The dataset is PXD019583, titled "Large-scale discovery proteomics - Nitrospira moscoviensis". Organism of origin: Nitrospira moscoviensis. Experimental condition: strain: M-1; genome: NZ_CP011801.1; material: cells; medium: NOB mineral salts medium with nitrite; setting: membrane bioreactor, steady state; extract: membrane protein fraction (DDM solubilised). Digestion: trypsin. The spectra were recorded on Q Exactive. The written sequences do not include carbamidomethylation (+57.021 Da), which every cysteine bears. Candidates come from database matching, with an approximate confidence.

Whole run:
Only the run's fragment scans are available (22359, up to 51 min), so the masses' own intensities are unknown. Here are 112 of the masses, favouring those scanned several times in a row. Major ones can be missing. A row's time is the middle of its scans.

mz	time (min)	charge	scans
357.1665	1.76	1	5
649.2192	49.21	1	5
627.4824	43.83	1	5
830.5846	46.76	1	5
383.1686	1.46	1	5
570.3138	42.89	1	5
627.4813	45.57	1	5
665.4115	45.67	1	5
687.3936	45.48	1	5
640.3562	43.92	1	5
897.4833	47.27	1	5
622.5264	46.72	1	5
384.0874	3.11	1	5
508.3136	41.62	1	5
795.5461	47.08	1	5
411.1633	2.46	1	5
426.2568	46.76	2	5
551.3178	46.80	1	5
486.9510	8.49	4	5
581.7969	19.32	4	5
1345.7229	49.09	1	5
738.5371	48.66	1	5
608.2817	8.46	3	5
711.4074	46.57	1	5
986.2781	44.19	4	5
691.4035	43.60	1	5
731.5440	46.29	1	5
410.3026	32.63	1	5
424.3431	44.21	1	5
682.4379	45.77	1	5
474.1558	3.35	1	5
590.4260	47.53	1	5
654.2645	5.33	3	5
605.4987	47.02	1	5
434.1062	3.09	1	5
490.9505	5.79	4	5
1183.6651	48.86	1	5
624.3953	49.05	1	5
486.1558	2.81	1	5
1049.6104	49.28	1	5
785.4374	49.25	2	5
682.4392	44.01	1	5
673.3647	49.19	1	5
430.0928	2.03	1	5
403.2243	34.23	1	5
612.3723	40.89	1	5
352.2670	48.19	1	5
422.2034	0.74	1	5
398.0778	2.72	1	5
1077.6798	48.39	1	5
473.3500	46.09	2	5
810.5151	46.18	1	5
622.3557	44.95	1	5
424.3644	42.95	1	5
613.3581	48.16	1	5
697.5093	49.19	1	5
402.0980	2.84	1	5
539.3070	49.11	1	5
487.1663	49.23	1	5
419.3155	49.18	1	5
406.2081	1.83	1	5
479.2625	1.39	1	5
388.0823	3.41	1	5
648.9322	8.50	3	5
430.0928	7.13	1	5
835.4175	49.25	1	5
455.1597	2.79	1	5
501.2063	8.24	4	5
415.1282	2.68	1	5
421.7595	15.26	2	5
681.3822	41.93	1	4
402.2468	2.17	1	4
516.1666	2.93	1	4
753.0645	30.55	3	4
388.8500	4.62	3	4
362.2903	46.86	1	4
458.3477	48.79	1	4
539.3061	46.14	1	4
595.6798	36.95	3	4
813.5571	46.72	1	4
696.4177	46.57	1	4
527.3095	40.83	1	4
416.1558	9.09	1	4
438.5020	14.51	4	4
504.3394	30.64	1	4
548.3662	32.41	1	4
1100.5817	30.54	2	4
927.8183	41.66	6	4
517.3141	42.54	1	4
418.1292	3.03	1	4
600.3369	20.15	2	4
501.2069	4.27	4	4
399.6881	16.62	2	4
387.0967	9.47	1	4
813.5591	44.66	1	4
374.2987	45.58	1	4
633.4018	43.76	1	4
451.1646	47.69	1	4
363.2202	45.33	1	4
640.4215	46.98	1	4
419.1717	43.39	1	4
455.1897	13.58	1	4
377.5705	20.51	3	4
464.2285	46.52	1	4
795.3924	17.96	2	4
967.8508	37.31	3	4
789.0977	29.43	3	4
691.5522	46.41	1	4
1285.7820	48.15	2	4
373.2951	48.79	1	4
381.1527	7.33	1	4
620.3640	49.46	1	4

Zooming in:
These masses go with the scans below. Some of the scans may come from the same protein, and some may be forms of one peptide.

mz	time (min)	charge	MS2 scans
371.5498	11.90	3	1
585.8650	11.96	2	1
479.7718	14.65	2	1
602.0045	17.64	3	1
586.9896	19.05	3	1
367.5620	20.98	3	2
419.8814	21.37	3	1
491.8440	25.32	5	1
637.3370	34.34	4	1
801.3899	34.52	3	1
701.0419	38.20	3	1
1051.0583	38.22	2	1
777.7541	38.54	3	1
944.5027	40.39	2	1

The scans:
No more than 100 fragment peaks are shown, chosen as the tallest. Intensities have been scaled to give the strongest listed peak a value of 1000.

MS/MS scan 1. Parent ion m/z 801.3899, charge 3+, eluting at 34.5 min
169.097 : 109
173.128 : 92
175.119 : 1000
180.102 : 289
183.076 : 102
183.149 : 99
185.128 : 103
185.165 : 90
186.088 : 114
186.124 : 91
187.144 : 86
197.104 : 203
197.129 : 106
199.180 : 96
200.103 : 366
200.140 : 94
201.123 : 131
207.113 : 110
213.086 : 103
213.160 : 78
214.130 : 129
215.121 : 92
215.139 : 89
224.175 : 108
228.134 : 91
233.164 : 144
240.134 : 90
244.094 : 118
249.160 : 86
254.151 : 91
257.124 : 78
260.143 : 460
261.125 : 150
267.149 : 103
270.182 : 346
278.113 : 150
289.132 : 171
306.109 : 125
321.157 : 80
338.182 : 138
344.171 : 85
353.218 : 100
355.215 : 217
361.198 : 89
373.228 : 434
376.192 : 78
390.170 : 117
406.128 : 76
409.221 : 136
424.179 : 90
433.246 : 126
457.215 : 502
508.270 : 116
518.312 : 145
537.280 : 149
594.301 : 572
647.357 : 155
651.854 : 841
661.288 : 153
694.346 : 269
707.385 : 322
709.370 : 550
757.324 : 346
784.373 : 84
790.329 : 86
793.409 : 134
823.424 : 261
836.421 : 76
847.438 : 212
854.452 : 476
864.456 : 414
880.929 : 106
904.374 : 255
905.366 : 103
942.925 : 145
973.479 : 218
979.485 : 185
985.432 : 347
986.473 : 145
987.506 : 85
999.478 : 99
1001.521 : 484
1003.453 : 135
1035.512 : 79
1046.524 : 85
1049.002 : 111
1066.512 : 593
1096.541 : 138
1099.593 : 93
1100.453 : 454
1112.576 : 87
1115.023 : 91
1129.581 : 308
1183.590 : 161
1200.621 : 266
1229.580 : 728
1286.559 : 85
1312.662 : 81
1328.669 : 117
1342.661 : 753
Matched peaks: 175.119 (y1 +R); 338.182 (y2 +Y); 409.221 (y3 +A); 537.280 (y4 +Q); 594.301 (y5 +G); 707.385 (y6 +I); 854.452 (y7 +F); 1001.521 (y8 +F); 1129.581 (y9 +Q); 1200.621 (y10 +A); 1328.669 (y11 +Q); 261.125 (b2 +LM[Oxidation]); 390.170 (b3 +E); 661.288 (b6 +EAA); 790.329 (b7 +E); 904.374 (b9 +GG); 321.157 (y2-NH3); 1183.590 (y10-NH3); 197.129 (b2-CH4SO); 985.432 (b10-H2O); 228.134 (internal GVA); 244.094 (internal EGG); 257.124 (internal GQA); 406.128 (internal M[Oxidation]EE)
Match: LM[Oxidation]EEAAEGGVAQAQFFIGQAYR, confident, 99%

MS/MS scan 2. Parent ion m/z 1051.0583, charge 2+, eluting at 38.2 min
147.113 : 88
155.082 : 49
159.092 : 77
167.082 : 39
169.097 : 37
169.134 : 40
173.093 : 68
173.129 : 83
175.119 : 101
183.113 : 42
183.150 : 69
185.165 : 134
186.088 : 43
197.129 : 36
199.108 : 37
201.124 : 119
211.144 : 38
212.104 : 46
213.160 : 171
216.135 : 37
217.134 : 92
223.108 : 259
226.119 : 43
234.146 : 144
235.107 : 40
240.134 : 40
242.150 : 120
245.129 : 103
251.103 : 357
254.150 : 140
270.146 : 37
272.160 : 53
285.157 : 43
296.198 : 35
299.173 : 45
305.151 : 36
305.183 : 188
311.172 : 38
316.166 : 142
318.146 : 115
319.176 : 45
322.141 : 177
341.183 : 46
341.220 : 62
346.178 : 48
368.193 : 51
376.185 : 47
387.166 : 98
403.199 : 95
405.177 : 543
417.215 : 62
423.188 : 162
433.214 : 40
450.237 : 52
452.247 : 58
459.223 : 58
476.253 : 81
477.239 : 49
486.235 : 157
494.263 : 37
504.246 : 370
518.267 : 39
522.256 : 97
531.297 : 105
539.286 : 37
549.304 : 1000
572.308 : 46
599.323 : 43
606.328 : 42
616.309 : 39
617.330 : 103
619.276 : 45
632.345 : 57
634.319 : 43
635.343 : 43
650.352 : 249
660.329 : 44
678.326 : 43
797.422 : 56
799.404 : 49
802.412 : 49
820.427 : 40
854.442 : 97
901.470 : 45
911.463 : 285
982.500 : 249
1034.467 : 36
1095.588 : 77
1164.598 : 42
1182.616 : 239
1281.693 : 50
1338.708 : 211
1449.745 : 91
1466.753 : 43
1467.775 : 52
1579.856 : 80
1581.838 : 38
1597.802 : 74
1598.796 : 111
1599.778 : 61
Matched peaks: 147.113 (y1 +K); 234.146 (y2 +S); 305.183 (y3 +A); 452.247 (y4 +F); 549.304 (y5 +P); 650.352 (y6 +T); 797.422 (y7 +F); 854.442 (y8 +G); 911.463 (y9 +G); 982.500 (y10 +A); 1095.588 (y11 +L); 1182.616 (y12 +S); 1281.693 (y13 +V); 1338.708 (y14 +G); 1579.856 (y16 +LQ); 251.103 (b2 +SY); 322.141 (b3 +A); 423.188 (b4 +T); 522.256 (b5 +V); 635.343 (b6 +L); 820.427 (b8 +QG); 216.135 (y2-H2O); 531.297 (y5-H2O); 632.345 (y6-H2O); 539.286 (y11-H2O^2); 1164.598 (y12-H2O); 1449.745 (y15-NH3); 405.177 (b4-H2O); 504.246 (b5-H2O); 617.330 (b6-H2O); 802.412 (b8-H2O); 223.108 (a2); 494.263 (a5); 155.082 (internal AT-H2O); 173.093 (internal AT); 173.129 (internal TV-CO); 183.113 (internal TV-H2O); 185.165 (internal VL-CO); 186.088 (internal QG); 199.108 (internal TP); 201.124 (internal TV); 213.160 (internal VL); 217.134 (internal PF-CO); 235.107 (internal YA); 242.150 (internal LQ); 245.129 (internal PF); 254.150 (internal ATV-H2O); 272.160 (internal ATV); 285.157 (internal QGV); 299.173 (internal LQG); 316.166 (internal PFA); 341.220 (internal VLQ); 346.178 (internal FTP); 403.199 (internal GFTP); 417.215 (internal TPFA)
Match: SYATVLQGVSLAGGFTPFASK, confident, 99%

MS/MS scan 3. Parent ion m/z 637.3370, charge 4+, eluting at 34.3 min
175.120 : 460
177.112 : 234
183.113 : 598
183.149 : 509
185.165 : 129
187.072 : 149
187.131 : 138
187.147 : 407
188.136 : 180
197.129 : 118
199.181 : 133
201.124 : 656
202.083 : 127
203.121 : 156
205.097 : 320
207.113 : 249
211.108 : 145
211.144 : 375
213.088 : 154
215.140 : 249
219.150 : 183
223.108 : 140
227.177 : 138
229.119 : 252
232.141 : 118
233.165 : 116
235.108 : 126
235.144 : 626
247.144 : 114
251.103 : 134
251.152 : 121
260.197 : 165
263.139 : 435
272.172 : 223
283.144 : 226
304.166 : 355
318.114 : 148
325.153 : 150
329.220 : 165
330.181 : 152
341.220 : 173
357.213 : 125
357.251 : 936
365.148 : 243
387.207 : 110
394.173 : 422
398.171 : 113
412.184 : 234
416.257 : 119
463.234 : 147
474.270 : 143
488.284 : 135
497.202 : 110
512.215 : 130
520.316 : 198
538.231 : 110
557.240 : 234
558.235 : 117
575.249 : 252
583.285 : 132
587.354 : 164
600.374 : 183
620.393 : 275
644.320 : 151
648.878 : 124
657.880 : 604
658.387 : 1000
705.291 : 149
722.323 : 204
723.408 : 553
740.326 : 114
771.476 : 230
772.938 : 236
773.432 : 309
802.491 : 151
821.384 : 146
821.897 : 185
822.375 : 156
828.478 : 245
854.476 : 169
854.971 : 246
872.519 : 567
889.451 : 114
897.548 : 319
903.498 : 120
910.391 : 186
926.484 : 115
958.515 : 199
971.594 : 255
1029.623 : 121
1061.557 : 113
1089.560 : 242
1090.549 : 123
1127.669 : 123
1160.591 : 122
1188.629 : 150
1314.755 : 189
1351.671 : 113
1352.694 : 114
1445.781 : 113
Matched peaks: 260.197 (y2 +LK); 357.251 (y3 +P); 520.316 (y4 +Y); 802.491 (y7 +PGK); 1029.623 (y9 +AR); 1314.755 (y12 +GEV); 657.880 (y12^2); 1445.781 (y13 +M); 723.408 (y13^2); 772.938 (y14^2 +V); 854.476 (y15^2 +Y); 229.119 (b2 +EV); 740.326 (b6); 648.878 (y12-H2O^2); 211.108 (b2-H2O); 325.153 (b3-H2O); 412.184 (b4-H2O); 575.249 (b5-H2O); 722.323 (b6-H2O); 821.384 (b7-H2O); 822.375 (b7-NH3); 201.124 (a2); 318.114 (internal MGE); 365.148 (internal NSY); 398.171 (internal SYF); 512.215 (internal NSYF); 854.971 (y15^2 M+1)
Match: EVNSYFVYVMGEVARPGKYPLK, confident, 99%

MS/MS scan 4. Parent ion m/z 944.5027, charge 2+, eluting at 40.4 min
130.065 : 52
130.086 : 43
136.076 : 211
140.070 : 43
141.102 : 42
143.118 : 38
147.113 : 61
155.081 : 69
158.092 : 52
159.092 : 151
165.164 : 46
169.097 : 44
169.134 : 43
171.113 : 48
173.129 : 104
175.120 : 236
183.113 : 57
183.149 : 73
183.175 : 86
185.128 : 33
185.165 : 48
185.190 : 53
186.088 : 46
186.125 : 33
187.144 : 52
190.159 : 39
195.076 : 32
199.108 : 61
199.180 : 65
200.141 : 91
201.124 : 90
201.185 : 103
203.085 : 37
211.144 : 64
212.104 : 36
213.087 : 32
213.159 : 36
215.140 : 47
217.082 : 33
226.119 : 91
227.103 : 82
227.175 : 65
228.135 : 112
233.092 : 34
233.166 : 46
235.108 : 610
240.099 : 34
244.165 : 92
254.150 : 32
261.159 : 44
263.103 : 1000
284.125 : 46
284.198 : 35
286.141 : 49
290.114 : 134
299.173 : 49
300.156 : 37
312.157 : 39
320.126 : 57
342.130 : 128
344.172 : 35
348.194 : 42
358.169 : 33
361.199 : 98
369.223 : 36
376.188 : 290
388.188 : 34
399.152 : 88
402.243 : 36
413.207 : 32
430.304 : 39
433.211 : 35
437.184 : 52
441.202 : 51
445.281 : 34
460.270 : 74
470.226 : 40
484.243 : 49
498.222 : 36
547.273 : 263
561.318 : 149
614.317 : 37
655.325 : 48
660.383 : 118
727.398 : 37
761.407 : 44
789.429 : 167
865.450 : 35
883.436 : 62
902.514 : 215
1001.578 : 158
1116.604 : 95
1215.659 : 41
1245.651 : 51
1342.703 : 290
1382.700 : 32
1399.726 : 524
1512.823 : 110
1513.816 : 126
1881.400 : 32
Matched peaks: 175.120 (y1 +R); 361.199 (y2 +W); 460.270 (y3 +V); 561.318 (y4 +T); 660.383 (y5 +V); 789.429 (y6 +E); 902.514 (y7 +I); 1001.578 (y8 +V); 1116.604 (y9 +D); 1245.651 (y10 +E); 1342.703 (y11 +P); 1399.726 (y12 +G); 1512.823 (y13 +L); 263.103 (b2 +DF); 376.188 (b3 +L); 158.092 (y1-NH3); 344.172 (y2-NH3); 614.317 (y10-H2O^2); 1382.700 (y12-NH3); 235.108 (a2); 348.194 (a3); 143.118 (internal LG-CO); 155.081 (internal GP); 171.113 (internal LG); 173.129 (internal VT-CO); 183.113 (internal VT-H2O); 185.165 (internal VI-CO); 199.108 (internal PE-CO); 199.180 (internal LL-CO); 201.124 (internal VT); 213.159 (internal VI); 227.103 (internal PE); 227.175 (internal LL); 233.166 (internal FL-CO); 261.159 (internal FL); 284.125 (internal GPE); 284.198 (internal LLG); 342.130 (internal PED); 399.152 (internal GPED); 441.202 (internal PEDV); 159.092 (imm W); 1513.816 (y13 M+1)
Match: DFLLGPEDVIEVTVWR, confident, 99%

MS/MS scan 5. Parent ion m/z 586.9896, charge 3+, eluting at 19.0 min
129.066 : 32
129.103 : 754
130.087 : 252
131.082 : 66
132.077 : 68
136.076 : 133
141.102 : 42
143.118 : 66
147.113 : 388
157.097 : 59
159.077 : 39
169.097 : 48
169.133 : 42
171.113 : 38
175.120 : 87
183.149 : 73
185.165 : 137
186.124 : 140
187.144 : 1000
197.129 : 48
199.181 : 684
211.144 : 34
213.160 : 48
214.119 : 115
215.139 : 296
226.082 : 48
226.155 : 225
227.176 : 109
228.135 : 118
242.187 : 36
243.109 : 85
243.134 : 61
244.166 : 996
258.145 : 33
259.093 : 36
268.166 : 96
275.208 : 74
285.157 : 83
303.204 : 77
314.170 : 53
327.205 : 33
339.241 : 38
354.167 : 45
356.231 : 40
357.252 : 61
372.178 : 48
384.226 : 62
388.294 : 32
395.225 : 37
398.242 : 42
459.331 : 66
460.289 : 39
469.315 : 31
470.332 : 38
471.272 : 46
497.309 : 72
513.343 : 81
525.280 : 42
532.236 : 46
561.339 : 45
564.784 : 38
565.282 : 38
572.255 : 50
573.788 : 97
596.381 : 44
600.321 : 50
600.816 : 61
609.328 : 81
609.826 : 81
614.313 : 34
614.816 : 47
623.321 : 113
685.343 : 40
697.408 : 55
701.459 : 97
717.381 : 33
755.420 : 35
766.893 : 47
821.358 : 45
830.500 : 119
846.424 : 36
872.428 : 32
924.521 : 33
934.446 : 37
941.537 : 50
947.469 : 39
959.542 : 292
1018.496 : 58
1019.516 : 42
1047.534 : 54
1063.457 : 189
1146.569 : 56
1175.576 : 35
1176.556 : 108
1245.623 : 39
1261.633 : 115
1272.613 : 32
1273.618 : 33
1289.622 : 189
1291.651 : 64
Matched peaks: 147.113 (y1 +K); 244.166 (y2 +P); 357.252 (y3 +L); 470.332 (y4 +I); 766.893 (y13^2); 227.176 (b2 +LI); 1289.622 (b11); 129.103 (y1-H2O); 130.087 (y1-NH3); 226.155 (y2-H2O); 339.241 (y3-H2O); 1272.613 (b11-NH3); 199.181 (a2); 1261.633 (a11); 136.076 (imm Y); 1273.618 (b11-NH3 M+1)
Match: LINQSQGYRNDILPK, fairly confident, 90%
Probably mixed in: TLEELEALKK (2+), giving 215.139 (b2); 275.208 (y2); 388.294 (y3); 459.331 (y4); 701.459 (y6); 830.500 (y7); 959.542 (y8)

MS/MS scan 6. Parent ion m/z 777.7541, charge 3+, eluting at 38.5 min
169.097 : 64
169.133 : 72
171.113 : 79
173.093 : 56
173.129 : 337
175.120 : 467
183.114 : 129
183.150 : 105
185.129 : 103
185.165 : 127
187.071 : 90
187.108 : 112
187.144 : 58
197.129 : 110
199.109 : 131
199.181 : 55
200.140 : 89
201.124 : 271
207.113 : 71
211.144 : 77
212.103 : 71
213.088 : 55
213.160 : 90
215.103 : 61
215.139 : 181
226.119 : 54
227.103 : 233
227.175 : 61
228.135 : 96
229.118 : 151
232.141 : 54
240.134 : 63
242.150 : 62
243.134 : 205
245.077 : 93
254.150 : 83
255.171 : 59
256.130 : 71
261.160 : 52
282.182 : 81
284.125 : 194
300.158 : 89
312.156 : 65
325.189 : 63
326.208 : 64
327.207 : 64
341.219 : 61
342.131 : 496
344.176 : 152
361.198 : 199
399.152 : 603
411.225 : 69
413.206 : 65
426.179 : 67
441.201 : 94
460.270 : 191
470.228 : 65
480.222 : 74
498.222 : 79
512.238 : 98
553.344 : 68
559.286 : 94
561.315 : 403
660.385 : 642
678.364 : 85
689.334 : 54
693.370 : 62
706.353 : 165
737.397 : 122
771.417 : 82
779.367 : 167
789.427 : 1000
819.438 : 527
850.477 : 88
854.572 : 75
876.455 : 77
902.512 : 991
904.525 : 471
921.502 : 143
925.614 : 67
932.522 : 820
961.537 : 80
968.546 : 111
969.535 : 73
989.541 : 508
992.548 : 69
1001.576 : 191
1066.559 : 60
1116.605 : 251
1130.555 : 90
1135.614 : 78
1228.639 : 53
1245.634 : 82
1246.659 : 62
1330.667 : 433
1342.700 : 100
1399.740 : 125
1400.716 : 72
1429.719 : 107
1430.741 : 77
Relative to scan 4, the neutral mass is about 443.25 Da heavier. Recurring here: that scan's y4, y5, y6, y7, y8, y9, y11 and y12. Moved by the same mass: scan 4's b2 to 706.353 (b6 here), b3 to 819.438 (b7 here).
Matched peaks: 175.120 (y1 +R); 361.198 (y2 +W); 460.270 (y3 +V); 561.315 (y4 +T); 660.385 (y5 +V); 789.427 (y6 +E); 902.512 (y7 +I); 1001.576 (y8 +V); 1116.605 (y9 +D); 1342.700 (y11 +PE); 1399.740 (y12 +G); 201.124 (b2 +SI); 559.286 (b5 +SRD); 706.353 (b6 +F); 819.438 (b7 +L); 932.522 (b8 +L); 989.541 (b9 +G); 1330.667 (b12 +PED); 1429.719 (b13 +V); 344.176 (y2-NH3); 771.417 (y6-H2O); 183.114 (b2-H2O); 689.334 (b6-NH3); 173.129 (a2); 904.525 (a8); 171.113 (internal LG); 185.165 (internal VI-CO); 187.108 (internal DV-CO); 199.109 (internal PE-CO); 199.181 (internal LL-CO); 213.160 (internal VI); 215.103 (internal DV); 215.139 (internal IE-CO); 227.103 (internal PE); 227.175 (internal LL); 229.118 (internal EV); 243.134 (internal IE); 245.077 (internal ED); 261.160 (internal FL); 284.125 (internal GPE); 342.131 (internal PED); 399.152 (internal GPED); 441.201 (internal PEDV)
Match: SISRDFLLGPEDVIEVTVWR, confident, 99%

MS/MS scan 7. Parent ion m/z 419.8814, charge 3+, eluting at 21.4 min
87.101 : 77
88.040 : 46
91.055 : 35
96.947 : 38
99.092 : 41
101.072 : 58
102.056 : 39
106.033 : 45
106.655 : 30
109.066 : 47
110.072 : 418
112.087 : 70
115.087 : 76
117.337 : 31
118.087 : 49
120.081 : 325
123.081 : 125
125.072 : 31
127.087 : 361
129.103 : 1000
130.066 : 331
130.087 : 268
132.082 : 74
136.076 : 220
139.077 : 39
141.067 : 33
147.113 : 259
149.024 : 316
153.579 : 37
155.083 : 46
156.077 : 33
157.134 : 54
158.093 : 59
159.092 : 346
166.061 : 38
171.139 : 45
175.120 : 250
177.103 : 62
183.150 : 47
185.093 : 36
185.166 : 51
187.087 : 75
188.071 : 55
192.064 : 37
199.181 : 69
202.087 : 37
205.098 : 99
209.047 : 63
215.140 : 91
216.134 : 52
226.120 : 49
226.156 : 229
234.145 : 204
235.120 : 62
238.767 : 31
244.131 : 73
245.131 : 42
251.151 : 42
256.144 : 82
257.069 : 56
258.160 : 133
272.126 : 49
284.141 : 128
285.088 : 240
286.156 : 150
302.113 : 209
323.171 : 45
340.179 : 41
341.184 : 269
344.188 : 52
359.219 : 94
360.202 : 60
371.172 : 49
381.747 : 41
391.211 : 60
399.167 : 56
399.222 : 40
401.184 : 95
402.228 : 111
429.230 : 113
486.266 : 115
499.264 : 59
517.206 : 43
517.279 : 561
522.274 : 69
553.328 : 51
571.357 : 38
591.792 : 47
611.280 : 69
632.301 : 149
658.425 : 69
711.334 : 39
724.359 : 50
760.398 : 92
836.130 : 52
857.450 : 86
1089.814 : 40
Matched peaks: 147.113 (y1 +K); 234.145 (y2 +S); 517.279 (y4 +PW); 632.301 (y5 +D); 760.398 (y6 +K); 857.450 (y7 +P); 429.230 (y7^2); 286.156 (b2 +VW); 401.184 (b3 +D); 129.103 (y1-H2O); 130.087 (y1-NH3); 216.134 (y2-H2O); 499.264 (y4-H2O); 258.160 (a2); 341.184 (internal DPK); 371.172 (internal PWS); 399.167 (internal WDP); 88.040 (imm D); 159.092 (imm W)
Match: VWDPKDPWSK, confident, 99%

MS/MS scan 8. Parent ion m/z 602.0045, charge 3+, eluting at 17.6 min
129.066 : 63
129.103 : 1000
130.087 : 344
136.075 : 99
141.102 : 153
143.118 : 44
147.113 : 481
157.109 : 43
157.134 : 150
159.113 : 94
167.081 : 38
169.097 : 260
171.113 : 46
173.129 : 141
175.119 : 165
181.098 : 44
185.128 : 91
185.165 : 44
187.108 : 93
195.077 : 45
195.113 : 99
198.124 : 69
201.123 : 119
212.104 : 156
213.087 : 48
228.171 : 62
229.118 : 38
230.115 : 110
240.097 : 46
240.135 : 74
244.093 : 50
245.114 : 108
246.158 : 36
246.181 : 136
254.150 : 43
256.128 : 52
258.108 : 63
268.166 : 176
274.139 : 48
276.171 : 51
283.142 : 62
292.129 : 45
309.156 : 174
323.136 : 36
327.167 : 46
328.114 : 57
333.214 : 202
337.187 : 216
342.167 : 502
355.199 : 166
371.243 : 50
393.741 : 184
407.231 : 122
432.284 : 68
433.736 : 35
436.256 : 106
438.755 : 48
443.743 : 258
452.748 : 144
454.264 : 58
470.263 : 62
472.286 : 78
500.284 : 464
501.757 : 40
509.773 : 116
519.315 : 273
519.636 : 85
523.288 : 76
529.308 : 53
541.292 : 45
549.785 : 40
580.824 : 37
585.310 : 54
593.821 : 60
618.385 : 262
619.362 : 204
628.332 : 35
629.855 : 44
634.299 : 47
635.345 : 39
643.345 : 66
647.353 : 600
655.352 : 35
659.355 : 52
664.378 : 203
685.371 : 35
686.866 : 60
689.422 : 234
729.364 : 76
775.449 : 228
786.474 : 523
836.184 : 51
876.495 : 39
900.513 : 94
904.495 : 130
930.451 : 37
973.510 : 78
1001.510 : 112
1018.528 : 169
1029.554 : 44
Matched peaks: 147.113 (y1 +K); 246.181 (y2 +V); 333.214 (y3 +S); 432.284 (y4 +V); 519.315 (y5 +S); 618.385 (y6 +V); 689.422 (y7 +A); 786.474 (y8 +P); 393.741 (y8^2); 900.513 (y9 +N); 1029.554 (y10 +E); 371.243 (b3 +RLT); 500.284 (b4 +E); 647.353 (b5 +F); 775.449 (b6 +K); 904.495 (b7 +E); 452.748 (b7^2); 1018.528 (b8 +N); 509.773 (b8^2); 593.821 (b10^2 +PA); 643.345 (b11^2 +V); 686.866 (b12^2 +S); 129.103 (y1-H2O); 130.087 (y1-NH3); 228.171 (y2-H2O); 443.743 (b7-H2O^2); 1001.510 (b8-NH3); 549.785 (b9-NH3^2); 585.310 (b10-NH3^2); 472.286 (a4); 619.362 (a5); 876.495 (a7); 141.102 (internal PA-CO); 143.118 (internal AV-CO); 159.113 (internal VS-CO); 169.097 (internal PA); 171.113 (internal AV); 187.108 (internal VS); 212.104 (internal NP); 244.093 (internal EN); 256.128 (internal SVS-H2O); 268.166 (internal PAV); 274.139 (internal SVS); 276.171 (internal FK); 283.142 (internal NPA); 355.199 (internal PAVS); 454.264 (internal PAVSV)
Match: RLTEFKENPAVSVSVK, confident, 99%

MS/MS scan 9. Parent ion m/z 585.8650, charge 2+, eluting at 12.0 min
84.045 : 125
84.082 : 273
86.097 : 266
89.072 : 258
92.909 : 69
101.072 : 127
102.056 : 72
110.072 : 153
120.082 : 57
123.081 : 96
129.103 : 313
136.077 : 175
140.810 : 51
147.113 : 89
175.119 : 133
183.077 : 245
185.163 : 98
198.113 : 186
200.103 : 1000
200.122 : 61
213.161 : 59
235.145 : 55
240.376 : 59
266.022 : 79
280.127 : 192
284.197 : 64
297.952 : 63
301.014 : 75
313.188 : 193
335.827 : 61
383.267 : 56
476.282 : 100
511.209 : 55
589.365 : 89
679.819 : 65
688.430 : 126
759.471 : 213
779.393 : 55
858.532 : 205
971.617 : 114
Matched peaks: 147.113 (y1 +K); 476.282 (y4 +SNK); 589.365 (y5 +I); 688.430 (y6 +V); 759.471 (y7 +A); 858.532 (y8 +V); 971.617 (y9 +I); 200.103 (b2 +AQ); 313.188 (b3 +I); 129.103 (y1-H2O); 183.077 (b2-NH3); 185.163 (internal IV-CO); 213.161 (internal IV); 284.197 (internal IVA); 383.267 (internal IVAV); 84.045 (imm Q-NH3); 84.082 (imm K-NH3); 86.097 (imm L/I); 101.072 (imm Q)
Match: AQIVAVISNKK, confident, 99%

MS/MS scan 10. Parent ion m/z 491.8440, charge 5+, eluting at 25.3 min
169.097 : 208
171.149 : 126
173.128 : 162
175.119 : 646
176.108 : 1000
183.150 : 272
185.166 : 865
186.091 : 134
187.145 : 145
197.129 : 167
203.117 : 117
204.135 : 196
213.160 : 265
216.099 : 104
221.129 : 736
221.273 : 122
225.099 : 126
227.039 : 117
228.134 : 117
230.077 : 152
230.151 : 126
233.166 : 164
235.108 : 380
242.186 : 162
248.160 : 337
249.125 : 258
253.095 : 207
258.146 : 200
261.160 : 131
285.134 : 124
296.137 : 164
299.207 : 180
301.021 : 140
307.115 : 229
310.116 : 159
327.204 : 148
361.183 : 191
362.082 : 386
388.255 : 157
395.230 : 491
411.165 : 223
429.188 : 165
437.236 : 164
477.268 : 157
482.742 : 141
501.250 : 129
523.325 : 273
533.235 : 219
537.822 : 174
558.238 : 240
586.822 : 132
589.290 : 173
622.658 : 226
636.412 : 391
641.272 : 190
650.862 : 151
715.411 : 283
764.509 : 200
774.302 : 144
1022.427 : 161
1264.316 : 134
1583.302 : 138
Matched peaks: 248.160 (y2 +TK); 395.230 (y3 +F); 523.325 (y4 +K); 636.412 (y5 +L); 764.509 (y6 +K); 537.822 (y8^2 +FY); 249.125 (b2 +FT); 1022.427 (b9); 230.151 (y2-H2O); 586.822 (y9-NH3^2); 650.862 (y10-NH3^2); 641.272 (b6-H2O); 221.129 (a2); 296.137 (internal TGH); 310.116 (internal GHD); 411.165 (internal TGHD)
Match: FTTGHDFTDNQDFYKLKFTK at M+2, fairly confident, 90%

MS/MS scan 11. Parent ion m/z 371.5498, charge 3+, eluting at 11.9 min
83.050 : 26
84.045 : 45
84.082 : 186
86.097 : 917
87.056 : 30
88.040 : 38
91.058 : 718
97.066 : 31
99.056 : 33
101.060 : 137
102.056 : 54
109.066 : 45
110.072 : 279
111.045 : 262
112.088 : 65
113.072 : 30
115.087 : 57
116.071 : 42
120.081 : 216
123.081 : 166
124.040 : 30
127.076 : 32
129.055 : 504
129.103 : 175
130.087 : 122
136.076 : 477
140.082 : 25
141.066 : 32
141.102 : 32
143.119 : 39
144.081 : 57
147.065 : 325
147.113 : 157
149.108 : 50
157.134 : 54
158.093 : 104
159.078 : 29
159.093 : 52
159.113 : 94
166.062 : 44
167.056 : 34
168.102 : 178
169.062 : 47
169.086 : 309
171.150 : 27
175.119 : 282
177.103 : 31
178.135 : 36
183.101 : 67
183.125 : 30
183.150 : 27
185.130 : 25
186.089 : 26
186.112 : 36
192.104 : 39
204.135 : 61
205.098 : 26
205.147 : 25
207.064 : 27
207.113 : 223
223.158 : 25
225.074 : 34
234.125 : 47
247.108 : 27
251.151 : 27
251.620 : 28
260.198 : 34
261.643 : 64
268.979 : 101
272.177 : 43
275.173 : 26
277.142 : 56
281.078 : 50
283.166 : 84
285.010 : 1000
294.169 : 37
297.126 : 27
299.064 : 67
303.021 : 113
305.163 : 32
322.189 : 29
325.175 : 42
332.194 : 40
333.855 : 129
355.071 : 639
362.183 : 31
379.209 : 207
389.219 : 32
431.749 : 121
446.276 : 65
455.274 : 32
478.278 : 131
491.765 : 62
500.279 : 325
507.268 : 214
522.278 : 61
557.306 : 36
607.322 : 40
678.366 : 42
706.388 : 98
Matched peaks: 175.119 (y1 +R); 322.189 (y2 +F); 379.209 (y3 +G); 478.278 (y4 +V); 607.322 (y5 +E); 706.388 (y6 +V); 431.749 (y7^2 +R); 500.279 (y8^2 +H); 333.855 (y8^3); 251.151 (b2 +LH); 158.093 (y1-NH3); 305.163 (y2-NH3); 362.183 (y3-NH3); 491.765 (y8-NH3^2); 223.158 (a2); 522.278 (internal HRVE); 84.045 (imm E-H2O); 86.097 (imm L/I); 102.056 (imm E); 110.072 (imm H); 112.088 (imm R-NH3); 120.081 (imm F)
Match: LHRVEVGFR, confident, 99%

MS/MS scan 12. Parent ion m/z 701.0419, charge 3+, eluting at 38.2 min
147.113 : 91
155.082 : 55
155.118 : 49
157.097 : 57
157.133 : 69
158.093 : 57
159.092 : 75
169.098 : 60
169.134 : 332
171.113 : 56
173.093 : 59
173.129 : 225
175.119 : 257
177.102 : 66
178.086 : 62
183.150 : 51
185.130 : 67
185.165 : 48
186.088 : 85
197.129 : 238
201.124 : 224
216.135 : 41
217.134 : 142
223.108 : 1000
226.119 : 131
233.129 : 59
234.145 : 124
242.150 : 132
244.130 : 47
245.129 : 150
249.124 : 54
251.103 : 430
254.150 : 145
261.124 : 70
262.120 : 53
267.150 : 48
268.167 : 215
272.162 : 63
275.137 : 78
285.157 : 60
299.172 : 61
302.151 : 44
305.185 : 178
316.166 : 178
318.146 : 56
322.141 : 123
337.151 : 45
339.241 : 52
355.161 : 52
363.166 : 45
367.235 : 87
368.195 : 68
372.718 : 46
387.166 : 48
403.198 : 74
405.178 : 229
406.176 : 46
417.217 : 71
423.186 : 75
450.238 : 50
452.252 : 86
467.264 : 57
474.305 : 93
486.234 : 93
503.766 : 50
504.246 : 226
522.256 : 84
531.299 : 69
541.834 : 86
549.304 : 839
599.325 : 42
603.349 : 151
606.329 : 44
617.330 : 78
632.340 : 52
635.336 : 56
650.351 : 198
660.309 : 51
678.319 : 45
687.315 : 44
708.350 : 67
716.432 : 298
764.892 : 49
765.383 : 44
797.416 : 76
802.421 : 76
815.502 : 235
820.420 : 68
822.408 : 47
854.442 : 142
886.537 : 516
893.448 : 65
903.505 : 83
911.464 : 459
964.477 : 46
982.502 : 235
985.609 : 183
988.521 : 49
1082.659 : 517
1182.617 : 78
The same neutral mass as scan 2, in a different charge state and at about the same time. The peaks in common include scan 2's y4, y5, y6, y7, y8, y9, y10 and y12.
Matched peaks: 147.113 (y1 +K); 234.145 (y2 +S); 305.185 (y3 +A); 452.252 (y4 +F); 549.304 (y5 +P); 650.351 (y6 +T); 797.416 (y7 +F); 854.442 (y8 +G); 911.464 (y9 +G); 982.502 (y10 +A); 1182.617 (y12 +SL); 251.103 (b2 +SY); 322.141 (b3 +A); 423.186 (b4 +T); 522.256 (b5 +V); 635.336 (b6 +L); 820.420 (b8 +QG); 216.135 (y2-H2O); 531.299 (y5-H2O); 632.340 (y6-H2O); 893.448 (y9-H2O); 405.178 (b4-H2O); 504.246 (b5-H2O); 617.330 (b6-H2O); 223.108 (a2); 155.082 (internal AT-H2O); 157.097 (internal GV); 157.133 (internal LA-CO); 158.093 (internal QG-CO); 173.093 (internal AT); 173.129 (internal TV-CO); 185.130 (internal LA); 186.088 (internal QG); 201.124 (internal TV); 217.134 (internal PF-CO); 226.119 (internal GVS-H2O); 242.150 (internal LQ); 244.130 (internal GVS); 245.129 (internal PF); 249.124 (internal FT); 254.150 (internal ATV-H2O); 262.120 (internal GGF); 272.162 (internal ATV); 285.157 (internal QGV); 299.172 (internal LQG); 316.166 (internal PFA); 363.166 (internal GGFT); 403.198 (internal GFTP); 417.217 (internal TPFA)
Match: SYATVLQGVSLAGGFTPFASK, confident, 99%

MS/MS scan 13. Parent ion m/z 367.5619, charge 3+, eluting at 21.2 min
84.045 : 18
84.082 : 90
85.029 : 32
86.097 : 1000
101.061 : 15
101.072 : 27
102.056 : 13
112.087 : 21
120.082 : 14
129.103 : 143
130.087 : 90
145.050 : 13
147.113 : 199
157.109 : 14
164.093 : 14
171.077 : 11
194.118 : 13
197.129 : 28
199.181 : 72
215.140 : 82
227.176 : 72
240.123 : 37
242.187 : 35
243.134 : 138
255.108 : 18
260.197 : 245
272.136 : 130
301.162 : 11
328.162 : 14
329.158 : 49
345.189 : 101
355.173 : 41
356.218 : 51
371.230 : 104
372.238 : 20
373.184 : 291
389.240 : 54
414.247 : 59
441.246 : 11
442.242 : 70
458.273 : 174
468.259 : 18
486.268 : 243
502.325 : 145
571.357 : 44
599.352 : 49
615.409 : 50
Matched peaks: 147.113 (y1 +K); 260.197 (y2 +I); 389.240 (y3 +E); 129.103 (b2^2 +KK); 130.087 (y1-NH3); 242.187 (y2-H2O); 371.230 (y3-H2O); 215.140 (internal EI-CO); 243.134 (internal EI); 84.045 (imm E-H2O); 84.082 (imm K-NH3); 86.097 (imm L/I); 101.072 (imm Q); 102.056 (imm E)
Match: KKQVEVEIK, fairly confident, 95%

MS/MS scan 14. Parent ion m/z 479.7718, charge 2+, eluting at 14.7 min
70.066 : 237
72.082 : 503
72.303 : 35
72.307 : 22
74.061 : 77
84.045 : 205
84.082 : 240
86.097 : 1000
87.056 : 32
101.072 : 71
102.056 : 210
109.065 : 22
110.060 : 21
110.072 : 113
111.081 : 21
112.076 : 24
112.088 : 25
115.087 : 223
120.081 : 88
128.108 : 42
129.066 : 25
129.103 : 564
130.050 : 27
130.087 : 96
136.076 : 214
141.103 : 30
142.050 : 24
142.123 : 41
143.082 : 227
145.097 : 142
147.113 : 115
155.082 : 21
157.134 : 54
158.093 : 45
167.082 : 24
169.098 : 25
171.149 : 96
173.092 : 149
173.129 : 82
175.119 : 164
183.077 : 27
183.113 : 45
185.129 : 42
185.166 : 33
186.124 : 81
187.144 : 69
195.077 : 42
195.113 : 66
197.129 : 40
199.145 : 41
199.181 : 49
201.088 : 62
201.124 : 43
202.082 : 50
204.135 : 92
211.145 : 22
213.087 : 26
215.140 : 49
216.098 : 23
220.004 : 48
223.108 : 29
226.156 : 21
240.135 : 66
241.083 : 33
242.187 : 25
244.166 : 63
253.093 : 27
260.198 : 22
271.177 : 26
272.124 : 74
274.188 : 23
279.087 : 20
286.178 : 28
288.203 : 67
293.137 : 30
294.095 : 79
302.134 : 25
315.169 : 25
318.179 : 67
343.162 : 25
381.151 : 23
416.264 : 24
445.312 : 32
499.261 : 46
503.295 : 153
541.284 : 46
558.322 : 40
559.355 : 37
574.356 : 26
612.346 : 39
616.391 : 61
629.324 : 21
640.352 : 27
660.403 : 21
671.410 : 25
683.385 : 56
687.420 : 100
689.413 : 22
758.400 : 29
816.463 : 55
Matched peaks: 175.119 (y1 +R); 288.203 (y2 +L); 416.264 (y3 +Q); 503.295 (y4 +S); 687.420 (y6 +AL); 816.463 (y7 +E); 143.082 (b2 +AA); 272.124 (b3 +E); 343.162 (b4 +A); 158.093 (y1-NH3); 271.177 (y2-NH3); 115.087 (a2); 315.169 (a4); 84.045 (imm E-H2O); 86.097 (imm L/I); 101.072 (imm Q); 102.056 (imm E); 112.088 (imm R-NH3)
Match: AAEALSQLR, confident, 99%

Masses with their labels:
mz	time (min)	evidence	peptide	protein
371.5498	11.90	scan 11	LHRVEVGFR	hflK
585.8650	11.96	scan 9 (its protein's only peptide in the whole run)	AQIVAVISNKK	purN (rests on one peptide)
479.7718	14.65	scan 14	AAEALSQLR	Uncharacterized protein (A0A0K2G8E1)
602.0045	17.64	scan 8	RLTEFKENPAVSVSVK	Uncharacterized protein (A0A0K2GGR2)
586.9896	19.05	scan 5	LINQSQGYRNDILPK	hflK
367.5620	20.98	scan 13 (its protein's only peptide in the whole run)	KKQVEVEIK	Uncharacterized protein (A0A0K2GG83) (rests on one peptide)
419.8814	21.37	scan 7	VWDPKDPWSK	hflK
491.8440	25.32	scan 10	FTTGHDFTDNQDFYKLKFTK at M+2	Uncharacterized protein (A0A0K2G9Z6)
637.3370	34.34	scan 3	EVNSYFVYVMGEVARPGKYPLK	Uncharacterized protein (A0A0K2GGR2)
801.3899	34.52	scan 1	LM[Oxidation]EEAAEGGVAQAQFFIGQAYR	Uncharacterized protein (A0A0K2G8E1)
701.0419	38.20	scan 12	SYATVLQGVSLAGGFTPFASK	Uncharacterized protein (A0A0K2GGR2)
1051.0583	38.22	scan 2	SYATVLQGVSLAGGFTPFASK	Uncharacterized protein (A0A0K2GGR2)
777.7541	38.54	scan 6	SISRDFLLGPEDVIEVTVWR	Uncharacterized protein (A0A0K2GGR2)
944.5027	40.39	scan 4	DFLLGPEDVIEVTVWR	Uncharacterized protein (A0A0K2GGR2)

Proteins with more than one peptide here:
- Scans 1 and 14: 2 peptides of Uncharacterized protein (NITMOv2_0793, A0A0K2G8E1). These scans cover residues 206-227 and 254-262 of its 414 residues.
- Scans 2, 3, 4, 6, 8 and 12: 5 peptides of Uncharacterized protein (NITMOv2_3415, A0A0K2GGR2). These scans cover residues 48-67 and 108-166 of its 215 residues.
- Scans 5, 7 and 11: 3 peptides of Protein HflK (hflK, A0A0K2GI56). These scans cover residues 2-11, 95-103 and 234-248 of its 343 residues.